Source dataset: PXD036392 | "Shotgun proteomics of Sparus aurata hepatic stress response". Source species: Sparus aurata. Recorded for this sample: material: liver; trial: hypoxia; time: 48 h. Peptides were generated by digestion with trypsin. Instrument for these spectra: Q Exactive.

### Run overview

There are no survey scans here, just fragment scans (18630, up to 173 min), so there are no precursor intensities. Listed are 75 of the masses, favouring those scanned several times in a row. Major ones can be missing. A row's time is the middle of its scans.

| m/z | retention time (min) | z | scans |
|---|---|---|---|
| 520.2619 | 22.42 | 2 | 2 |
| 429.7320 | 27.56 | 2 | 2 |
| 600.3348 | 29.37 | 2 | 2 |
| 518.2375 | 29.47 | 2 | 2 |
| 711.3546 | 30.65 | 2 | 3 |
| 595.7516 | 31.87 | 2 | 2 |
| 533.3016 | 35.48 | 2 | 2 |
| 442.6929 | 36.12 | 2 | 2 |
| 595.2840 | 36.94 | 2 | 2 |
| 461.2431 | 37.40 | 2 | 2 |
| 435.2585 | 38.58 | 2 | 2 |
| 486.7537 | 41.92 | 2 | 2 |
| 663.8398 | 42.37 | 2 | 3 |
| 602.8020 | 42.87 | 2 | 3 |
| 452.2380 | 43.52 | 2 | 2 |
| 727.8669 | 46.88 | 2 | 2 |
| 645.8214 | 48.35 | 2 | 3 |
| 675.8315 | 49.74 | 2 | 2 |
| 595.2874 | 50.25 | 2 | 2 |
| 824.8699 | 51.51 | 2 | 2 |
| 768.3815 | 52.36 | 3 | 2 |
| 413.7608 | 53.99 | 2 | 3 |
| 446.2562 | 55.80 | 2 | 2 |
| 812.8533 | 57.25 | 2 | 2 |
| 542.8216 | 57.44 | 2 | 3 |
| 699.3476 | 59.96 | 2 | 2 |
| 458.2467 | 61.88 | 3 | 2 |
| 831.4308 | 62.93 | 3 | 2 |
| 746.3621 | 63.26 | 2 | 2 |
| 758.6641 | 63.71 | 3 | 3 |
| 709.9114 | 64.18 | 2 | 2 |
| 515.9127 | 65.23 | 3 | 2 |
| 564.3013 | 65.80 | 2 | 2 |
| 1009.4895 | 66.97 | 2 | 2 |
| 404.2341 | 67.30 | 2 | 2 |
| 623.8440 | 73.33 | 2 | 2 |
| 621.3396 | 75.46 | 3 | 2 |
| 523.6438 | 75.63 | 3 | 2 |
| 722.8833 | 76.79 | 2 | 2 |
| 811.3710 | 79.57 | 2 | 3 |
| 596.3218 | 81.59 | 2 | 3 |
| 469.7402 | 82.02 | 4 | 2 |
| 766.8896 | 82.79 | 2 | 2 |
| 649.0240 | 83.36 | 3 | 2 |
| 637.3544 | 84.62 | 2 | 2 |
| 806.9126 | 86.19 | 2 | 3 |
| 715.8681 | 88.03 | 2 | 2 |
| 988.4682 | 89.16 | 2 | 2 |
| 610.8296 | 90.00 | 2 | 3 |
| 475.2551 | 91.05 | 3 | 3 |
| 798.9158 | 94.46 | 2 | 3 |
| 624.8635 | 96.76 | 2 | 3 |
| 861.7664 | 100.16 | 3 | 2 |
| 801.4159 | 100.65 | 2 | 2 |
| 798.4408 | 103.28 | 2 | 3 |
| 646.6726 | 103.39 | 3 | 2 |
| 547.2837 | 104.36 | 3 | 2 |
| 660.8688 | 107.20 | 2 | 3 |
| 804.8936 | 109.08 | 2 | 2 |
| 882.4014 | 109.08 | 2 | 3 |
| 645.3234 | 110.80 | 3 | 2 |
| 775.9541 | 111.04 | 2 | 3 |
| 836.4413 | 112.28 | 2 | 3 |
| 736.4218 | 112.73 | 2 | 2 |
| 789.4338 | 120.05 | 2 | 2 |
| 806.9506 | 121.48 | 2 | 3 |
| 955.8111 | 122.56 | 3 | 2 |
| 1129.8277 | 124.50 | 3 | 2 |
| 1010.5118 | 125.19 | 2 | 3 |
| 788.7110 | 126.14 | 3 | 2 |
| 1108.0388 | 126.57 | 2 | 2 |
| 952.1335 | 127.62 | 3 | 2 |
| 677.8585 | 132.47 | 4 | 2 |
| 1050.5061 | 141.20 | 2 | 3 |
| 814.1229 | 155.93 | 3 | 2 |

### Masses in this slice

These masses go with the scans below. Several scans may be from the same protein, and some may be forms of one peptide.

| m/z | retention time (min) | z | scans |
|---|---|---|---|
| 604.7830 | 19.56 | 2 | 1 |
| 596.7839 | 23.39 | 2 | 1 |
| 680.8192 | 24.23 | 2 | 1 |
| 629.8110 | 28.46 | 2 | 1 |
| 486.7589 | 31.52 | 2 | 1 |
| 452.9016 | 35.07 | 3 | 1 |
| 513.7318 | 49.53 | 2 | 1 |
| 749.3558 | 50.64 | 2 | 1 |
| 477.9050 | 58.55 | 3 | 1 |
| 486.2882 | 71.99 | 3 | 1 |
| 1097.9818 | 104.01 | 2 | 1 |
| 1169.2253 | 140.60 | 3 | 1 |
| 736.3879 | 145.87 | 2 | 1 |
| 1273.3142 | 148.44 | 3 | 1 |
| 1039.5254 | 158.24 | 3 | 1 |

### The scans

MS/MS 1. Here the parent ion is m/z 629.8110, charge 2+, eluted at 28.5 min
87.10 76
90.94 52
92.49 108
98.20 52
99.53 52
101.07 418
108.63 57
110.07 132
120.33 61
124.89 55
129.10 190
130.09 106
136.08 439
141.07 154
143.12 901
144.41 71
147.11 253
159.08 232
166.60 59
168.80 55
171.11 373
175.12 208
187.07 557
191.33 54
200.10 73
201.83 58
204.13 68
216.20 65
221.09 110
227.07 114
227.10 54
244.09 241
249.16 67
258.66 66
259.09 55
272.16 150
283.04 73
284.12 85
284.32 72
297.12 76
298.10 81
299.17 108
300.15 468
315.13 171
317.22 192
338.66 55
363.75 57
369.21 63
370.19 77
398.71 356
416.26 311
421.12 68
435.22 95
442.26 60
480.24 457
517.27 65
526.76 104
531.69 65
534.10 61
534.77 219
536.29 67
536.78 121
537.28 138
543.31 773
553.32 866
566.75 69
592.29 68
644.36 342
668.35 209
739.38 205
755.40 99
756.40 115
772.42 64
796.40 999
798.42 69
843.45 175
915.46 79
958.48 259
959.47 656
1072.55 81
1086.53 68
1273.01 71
Proposed peptide: GEIYGADHGIAR, probability 0.99
Peak labels: 110.07 imm H, 136.08 imm Y, 159.08 a2, 175.12 y1, 187.07 b2, 221.09 internal YG, 244.09 internal GAD, 272.16 a3, 300.15 b3, 370.19 y7 2+, 398.71 y8 2+, 416.26 y4, 480.24 y9 2+, 536.29 y5-NH3, 536.78 y10 2+, 537.28 y10 2+ iso1, 553.32 y5, 592.29 y11-H2O 2+, 668.35 y6, 739.38 y7, 796.40 y8, 959.47 y9, 1072.55 y10
Likely also present: AVQDAQTPEGLK/2 at m/z 628.83, with 147.11 y1, 171.11 b2, 299.17 b3, 317.22 y3, 543.31 y5, 644.36 y6, 772.42 y7, 843.45 y8, 958.48 y9

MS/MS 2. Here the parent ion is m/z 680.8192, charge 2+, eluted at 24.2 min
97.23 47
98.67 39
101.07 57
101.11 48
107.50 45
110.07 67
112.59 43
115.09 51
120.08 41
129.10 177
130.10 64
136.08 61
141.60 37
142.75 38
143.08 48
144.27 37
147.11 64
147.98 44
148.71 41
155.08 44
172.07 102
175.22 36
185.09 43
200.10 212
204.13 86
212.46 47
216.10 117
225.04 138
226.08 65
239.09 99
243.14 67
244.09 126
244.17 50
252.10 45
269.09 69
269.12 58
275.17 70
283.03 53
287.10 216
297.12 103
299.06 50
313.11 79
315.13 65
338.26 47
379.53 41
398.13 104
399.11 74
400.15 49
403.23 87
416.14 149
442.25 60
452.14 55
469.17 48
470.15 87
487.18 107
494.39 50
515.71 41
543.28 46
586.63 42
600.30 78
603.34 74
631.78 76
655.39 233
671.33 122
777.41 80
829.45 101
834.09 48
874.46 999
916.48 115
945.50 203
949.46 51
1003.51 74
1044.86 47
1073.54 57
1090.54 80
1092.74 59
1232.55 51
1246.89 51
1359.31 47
Proposed peptide: DGNEAPSSSLQAGK, probability 0.99
Peak labels: 101.07 imm Q, 101.11 imm K, 129.10 y1-H2O, 147.11 y1, 204.13 y2, 269.09 b3-H2O, 275.17 y3, 287.10 b3, 297.12 internal NEA-H2O, 315.13 internal NEA, 398.13 b4-H2O, 399.11 b4-NH3, 403.23 y4, 416.14 b4, 469.17 b5-H2O, 470.15 b5-NH3, 487.18 b5, 600.30 internal PSSSLQ, 603.34 y6, 777.41 y8, 874.46 y9, 945.50 y10
Likely also present: AAGASSSSSPAQLAR/2 at m/z 680.84, with 143.08 b2, 200.10 b3, 655.39 y6, 829.45 y8, 916.48 y9, 1003.51 y10

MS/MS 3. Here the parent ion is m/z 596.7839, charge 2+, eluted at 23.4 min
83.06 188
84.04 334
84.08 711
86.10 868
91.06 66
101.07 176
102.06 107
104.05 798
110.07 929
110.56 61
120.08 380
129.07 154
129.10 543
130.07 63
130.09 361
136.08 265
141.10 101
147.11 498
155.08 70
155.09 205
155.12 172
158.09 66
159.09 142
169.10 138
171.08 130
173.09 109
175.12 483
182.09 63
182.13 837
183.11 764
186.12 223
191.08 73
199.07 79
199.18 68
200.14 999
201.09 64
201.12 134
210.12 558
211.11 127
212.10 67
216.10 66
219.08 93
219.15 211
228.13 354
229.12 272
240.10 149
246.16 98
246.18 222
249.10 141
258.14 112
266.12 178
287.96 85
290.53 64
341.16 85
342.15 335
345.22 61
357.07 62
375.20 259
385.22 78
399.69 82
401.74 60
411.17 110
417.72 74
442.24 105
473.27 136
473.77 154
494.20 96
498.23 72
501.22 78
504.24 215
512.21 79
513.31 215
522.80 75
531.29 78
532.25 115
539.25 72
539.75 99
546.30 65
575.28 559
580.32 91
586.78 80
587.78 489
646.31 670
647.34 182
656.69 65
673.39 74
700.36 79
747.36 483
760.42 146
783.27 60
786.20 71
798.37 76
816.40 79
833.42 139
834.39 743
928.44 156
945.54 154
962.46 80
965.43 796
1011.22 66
Proposed peptide: QVMSTAAEAER, probability 0.99
Peak labels: 84.04 imm E-H2O, 101.07 a1, 102.06 imm E, 104.05 imm M, 158.09 y1-NH3, 175.12 y1, 200.14 a2, 210.12 b2-H2O, 211.11 b2-NH3, 228.13 b2, 341.16 b3-H2O, 342.15 b3-NH3, 375.20 y3, 504.24 y4, 575.28 y5, 587.78 precursor-H2O 2+, 646.31 y6, 747.36 y7, 834.39 y8, 965.43 y9

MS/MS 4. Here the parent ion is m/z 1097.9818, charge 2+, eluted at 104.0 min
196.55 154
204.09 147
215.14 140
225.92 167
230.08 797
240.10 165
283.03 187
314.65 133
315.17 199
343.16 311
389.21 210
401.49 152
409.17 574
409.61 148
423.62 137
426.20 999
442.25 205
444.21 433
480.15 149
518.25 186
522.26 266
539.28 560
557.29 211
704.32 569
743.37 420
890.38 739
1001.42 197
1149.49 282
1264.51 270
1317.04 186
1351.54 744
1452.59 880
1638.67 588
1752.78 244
Proposed peptide: DNLTLWTSDMQGEGEEQNK, probability 0.99
Peak labels: 215.14 internal LT, 230.08 b2, 315.17 a3, 343.16 b3, 389.21 y3, 426.20 b4-H2O, 444.21 b4, 518.25 y4, 539.28 b5-H2O, 557.29 b5, 704.32 y6, 743.37 b6, 890.38 y8, 1001.42 y9-NH3, 1149.49 y10, 1264.51 y11, 1351.54 y12, 1452.59 y13, 1638.67 y14

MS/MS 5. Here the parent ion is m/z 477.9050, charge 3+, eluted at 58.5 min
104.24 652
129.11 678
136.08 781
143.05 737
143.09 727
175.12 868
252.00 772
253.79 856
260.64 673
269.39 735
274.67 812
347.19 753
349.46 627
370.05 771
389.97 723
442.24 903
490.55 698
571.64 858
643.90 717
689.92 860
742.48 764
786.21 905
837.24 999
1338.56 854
Proposed peptide: none found

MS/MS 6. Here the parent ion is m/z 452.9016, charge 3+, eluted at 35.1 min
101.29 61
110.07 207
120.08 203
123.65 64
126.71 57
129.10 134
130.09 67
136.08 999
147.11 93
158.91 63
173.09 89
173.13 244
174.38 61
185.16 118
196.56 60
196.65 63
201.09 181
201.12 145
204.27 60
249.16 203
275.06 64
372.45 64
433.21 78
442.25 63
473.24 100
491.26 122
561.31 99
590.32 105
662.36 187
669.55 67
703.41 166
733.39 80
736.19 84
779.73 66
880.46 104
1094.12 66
Proposed peptide: YLAEFATGNSRK, probability 0.90
Peak labels: 120.08 imm F, 129.10 y1-H2O, 130.09 y1-NH3, 136.08 imm Y, 147.11 y1, 173.09 internal AT, 201.09 internal AE, 249.16 a2, 561.31 y5, 662.36 y6, 733.39 y7, 880.46 y8

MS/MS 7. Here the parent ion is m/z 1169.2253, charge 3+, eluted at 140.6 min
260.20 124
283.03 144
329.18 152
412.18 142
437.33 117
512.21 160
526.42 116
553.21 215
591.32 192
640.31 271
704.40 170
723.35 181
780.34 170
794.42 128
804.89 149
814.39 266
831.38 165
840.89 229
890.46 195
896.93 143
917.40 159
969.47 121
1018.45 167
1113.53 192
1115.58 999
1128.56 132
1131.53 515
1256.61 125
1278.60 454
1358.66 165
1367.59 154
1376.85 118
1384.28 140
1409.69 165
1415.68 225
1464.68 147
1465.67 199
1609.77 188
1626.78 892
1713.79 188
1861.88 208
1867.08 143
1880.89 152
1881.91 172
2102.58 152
Proposed peptide: FN[Ammonia-loss]GGGHINHTIFWTNLSPNGGGEPQGELMEAIK, probability 0.60; else FNGGGHIN[Ammonia-loss]HTIFWTNLSPNGGGEPQGELMEAIK, probability 0.05
Peak labels for the first candidate: 260.20 y2, 329.18 internal TNL, 412.18 internal GEPQ, 512.21 internal PNGGGE, 553.21 b6, 591.32 y5, 704.40 y6, 780.34 b8, 804.89 y16-H2O 2+, 831.38 b15-H2O 2+, 890.46 y8, 896.93 b16 2+, 917.40 b9, 1018.45 b10, 1113.53 b11-H2O, 1115.58 y10, 1131.53 b11, 1278.60 b12, 1358.66 y13, 1415.68 y14, 1464.68 b13, 1465.67 b13 iso1, 1626.78 y16, 1861.88 b17-H2O

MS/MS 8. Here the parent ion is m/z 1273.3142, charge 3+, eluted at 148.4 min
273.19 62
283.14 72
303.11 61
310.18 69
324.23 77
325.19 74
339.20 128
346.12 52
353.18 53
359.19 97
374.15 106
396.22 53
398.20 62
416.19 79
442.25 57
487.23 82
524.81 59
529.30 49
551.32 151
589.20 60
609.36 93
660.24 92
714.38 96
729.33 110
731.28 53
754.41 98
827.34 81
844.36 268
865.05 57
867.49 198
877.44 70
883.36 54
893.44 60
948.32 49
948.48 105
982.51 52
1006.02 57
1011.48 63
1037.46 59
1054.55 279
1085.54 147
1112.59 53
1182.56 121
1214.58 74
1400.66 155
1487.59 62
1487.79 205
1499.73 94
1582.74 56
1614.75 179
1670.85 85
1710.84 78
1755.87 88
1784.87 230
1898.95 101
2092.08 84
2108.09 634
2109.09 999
Proposed peptide: IAAC[Carbamidomethyl]ANQDPLQGSTGLIPLLGIDVWEHAYYLQYK, probability 0.99
Peak labels: 303.11 internal AAC[Carbamidomethyl], 310.18 y2, 324.23 internal LIP, 339.20 internal PLQ, 346.12 internal C[Carbamidomethyl]AN, 359.19 internal STGL, 374.15 internal AAC[Carbamidomethyl]A, 396.22 internal PLQG, 416.19 b4, 487.23 b5, 551.32 y4, 609.36 internal PLLGID, 714.38 y5, 729.33 b7, 827.34 b8-NH3, 844.36 b8, 877.44 y6, 948.48 y7, 1006.02 y16 2+, 1037.46 b10-NH3, 1054.55 y17 2+, 1085.54 y8, 1182.56 b11, 1214.58 y9, 1400.66 y10, 1487.79 y26 2+, 1499.73 y11, 1614.75 y12, 1710.84 b17, 1784.87 y14, 2108.09 y17, 2109.09 y17 iso1

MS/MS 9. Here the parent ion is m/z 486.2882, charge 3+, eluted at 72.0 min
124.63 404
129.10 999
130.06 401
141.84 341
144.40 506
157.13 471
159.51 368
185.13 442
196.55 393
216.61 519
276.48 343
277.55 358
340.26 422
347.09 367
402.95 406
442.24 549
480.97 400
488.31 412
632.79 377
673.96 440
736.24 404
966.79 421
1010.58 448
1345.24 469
Proposed peptide: KKHLGEIYELVK, probability 0.60
Peak labels: 129.10 b2 2+, 488.31 y4

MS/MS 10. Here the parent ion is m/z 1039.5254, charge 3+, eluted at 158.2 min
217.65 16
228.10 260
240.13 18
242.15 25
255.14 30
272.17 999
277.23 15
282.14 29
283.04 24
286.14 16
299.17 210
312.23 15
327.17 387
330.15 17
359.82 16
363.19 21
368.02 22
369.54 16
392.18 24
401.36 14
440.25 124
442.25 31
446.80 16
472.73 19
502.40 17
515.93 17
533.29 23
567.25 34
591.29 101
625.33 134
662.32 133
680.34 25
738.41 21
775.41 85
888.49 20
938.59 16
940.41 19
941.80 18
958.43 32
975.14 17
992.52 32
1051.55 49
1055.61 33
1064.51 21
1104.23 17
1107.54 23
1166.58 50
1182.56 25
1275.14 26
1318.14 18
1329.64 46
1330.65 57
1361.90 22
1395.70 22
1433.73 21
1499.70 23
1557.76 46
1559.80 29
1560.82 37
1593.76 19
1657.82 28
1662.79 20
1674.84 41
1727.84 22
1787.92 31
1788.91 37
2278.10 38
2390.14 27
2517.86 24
Proposed peptide: [Acetyl]-ANVLQGIQEIGSHAVDIYDYLLAGFDPR, probability 0.99
Peak labels: 228.10 b2, 242.15 internal LQ, 255.14 y2-NH3, 272.17 y2, 286.14 internal AVD, 299.17 a3, 327.17 b3, 392.18 internal DIY, 440.25 b4, 591.29 y5, 625.33 b6, 662.32 y6, 738.41 b7, 775.41 y7, 888.49 y8, 1051.55 y9, 1166.58 y10, 1275.14 y23 2+, 1329.64 y11, 1330.65 y24-NH3 2+, 1395.70 y25 2+, 1557.76 y13, 1559.80 b15, 1560.82 b15 iso1, 1657.82 b16-NH3, 1674.84 b16, 1727.84 y15, 1787.92 b17, 1788.91 b17 iso1

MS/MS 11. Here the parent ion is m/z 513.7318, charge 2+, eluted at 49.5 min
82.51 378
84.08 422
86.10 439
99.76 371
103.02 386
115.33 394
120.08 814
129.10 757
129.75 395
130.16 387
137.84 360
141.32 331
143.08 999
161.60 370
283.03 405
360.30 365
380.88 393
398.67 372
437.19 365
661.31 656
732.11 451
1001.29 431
Proposed peptide: MAYADPSSGK, probability 0.60
Peak labels: 84.08 imm K-NH3, 129.10 y1-H2O, 437.19 b4, 661.31 y7

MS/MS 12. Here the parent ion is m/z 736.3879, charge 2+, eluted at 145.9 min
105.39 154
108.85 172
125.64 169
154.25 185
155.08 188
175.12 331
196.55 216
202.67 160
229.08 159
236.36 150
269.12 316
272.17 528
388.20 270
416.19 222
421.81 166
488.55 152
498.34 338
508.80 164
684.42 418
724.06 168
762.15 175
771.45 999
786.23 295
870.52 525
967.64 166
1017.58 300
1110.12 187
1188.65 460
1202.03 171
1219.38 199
Proposed peptide: DAPGNFVSWLIPR, probability 0.99
Peak labels: 155.08 internal PG, 175.12 y1, 269.12 internal PGN, 272.17 y2, 416.19 internal PGNF, 498.34 y4, 684.42 y5, 771.45 y6, 870.52 y7, 1017.58 y8, 1188.65 y10

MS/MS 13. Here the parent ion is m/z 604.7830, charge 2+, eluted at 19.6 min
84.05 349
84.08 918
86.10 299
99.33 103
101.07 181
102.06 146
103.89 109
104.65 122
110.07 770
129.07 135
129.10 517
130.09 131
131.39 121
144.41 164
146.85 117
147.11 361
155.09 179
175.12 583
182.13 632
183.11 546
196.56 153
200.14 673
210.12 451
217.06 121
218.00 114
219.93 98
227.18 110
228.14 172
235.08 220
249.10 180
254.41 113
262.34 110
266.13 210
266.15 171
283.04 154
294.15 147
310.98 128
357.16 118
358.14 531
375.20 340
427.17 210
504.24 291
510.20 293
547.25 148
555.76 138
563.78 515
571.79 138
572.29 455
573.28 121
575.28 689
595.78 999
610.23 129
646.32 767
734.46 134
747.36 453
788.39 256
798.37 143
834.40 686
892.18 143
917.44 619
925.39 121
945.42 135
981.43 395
Relative to scan 3, the neutral mass is about 16.00 Da heavier. Shared peaks include scan 3's b2, y1, y3, y4, y5, y6, y7 and y8. Shifted by that mass: scan 3's y9 to 981.43.
Proposed peptide: QVM[Oxidation]STAAEAER, probability 0.99
Peak labels: 84.05 imm E-H2O, 101.07 a1, 102.06 imm E, 175.12 y1, 200.14 a2, 210.12 b2-H2O, 228.14 b2, 357.16 b3-H2O, 358.14 b3-NH3, 375.20 y3, 504.24 y4, 575.28 y5, 595.78 precursor-H2O 2+, 646.32 y6, 747.36 y7, 834.40 y8, 917.44 y9-CH4SO, 981.43 y9

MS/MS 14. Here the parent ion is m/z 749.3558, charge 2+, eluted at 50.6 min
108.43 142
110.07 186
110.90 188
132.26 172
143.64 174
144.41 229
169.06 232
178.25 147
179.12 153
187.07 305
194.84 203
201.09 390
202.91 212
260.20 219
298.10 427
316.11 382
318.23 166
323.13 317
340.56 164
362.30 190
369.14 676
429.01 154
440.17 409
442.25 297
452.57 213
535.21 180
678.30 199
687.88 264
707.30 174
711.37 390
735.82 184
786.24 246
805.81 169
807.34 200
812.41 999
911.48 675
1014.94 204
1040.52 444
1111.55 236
Proposed peptide: EGEAAEVTGSSGYLK, probability 0.99
Peak labels: 169.06 b2-H2O, 187.07 b2, 201.09 internal EA, 260.20 y2, 298.10 b3-H2O, 316.11 b3, 369.14 b4-H2O, 440.17 b5-H2O, 711.37 y7, 812.41 y8, 911.48 y9, 1040.52 y10, 1111.55 y11

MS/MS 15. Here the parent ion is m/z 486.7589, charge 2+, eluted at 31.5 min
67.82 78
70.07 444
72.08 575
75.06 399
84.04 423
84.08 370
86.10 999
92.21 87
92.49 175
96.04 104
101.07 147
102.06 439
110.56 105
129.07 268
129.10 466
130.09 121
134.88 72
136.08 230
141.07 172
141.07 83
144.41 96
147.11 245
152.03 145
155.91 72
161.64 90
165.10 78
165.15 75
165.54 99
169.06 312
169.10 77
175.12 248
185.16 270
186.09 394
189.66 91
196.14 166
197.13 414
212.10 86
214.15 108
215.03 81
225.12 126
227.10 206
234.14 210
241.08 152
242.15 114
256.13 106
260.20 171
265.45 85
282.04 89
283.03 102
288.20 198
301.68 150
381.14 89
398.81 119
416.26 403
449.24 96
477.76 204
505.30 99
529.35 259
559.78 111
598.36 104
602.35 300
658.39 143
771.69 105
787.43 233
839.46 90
Proposed peptide: GQEEIQIR, probability 0.99
Peak labels: 84.04 imm E-H2O, 86.10 imm L/I, 101.07 imm Q, 102.06 imm E, 169.06 b2-NH3, 175.12 y1, 186.09 b2, 288.20 y2, 416.26 y3, 449.24 y7-H2O 2+, 529.35 y4, 658.39 y5, 787.43 y6

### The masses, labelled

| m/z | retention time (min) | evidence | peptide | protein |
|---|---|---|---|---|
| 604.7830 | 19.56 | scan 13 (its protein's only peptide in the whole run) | QVM[Oxidation]STAAEAER | ube2r2 (rests on one peptide) |
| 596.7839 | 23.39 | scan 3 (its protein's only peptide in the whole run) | QVMSTAAEAER | ube2r2 (rests on one peptide) |
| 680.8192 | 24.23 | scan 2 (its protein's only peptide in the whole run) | DGNEAPSSSLQAGK | RBM28 (rests on one peptide) |
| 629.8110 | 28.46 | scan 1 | GEIYGADHGIAR | RETSAT |
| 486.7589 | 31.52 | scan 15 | GQEEIQIR | RETSAT |
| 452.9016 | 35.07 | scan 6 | YLAEFATGNSRK | YWHAE |
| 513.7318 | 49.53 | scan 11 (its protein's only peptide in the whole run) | MAYADPSSGK (uncertain) | ST8SIA5, if the peptide is right (rests on one peptide) |
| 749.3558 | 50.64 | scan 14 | EGEAAEVTGSSGYLK | TOMM70 |
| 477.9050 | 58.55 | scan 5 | unknown | - |
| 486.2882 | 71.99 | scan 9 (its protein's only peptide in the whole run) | KKHLGEIYELVK (uncertain) | AIG1-type G domain-containing protein (A0A671V5Y4), if the peptide is right (rests on one peptide) |
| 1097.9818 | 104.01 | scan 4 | DNLTLWTSDMQGEGEEQNK | YWHAE |
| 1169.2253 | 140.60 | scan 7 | FN[Ammonia-loss]GGGHINHTIFWTNLSPNGGGEPQGELMEAIK (uncertain) | Mn-SOD, if the peptide is right |
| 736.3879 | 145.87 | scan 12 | DAPGNFVSWLIPR | Zgc:136439 (A0A671V241) |
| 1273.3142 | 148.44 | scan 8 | IAAC[Carbamidomethyl]ANQDPLQGSTGLIPLLGIDVWEHAYYLQYK | Mn-SOD |
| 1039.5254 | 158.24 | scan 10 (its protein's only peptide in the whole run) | [Acetyl]-ANVLQGIQEIGSHAVDIYDYLLAGFDPR | ELOVL1 (rests on one peptide) |

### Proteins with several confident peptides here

- Scans 1 and 15: 2 peptides of All-trans-retinol 13,14-reductase (RETSAT, A0A671VYE8). These scans cover residues 335-342 and 529-540 of its 610 residues.
- Scans 4 and 6: 2 peptides of 14-3-3 protein epsilon (YWHAE, A0A671U3Q7). These scans cover residues 131-142 and 226-244 of its 255 residues.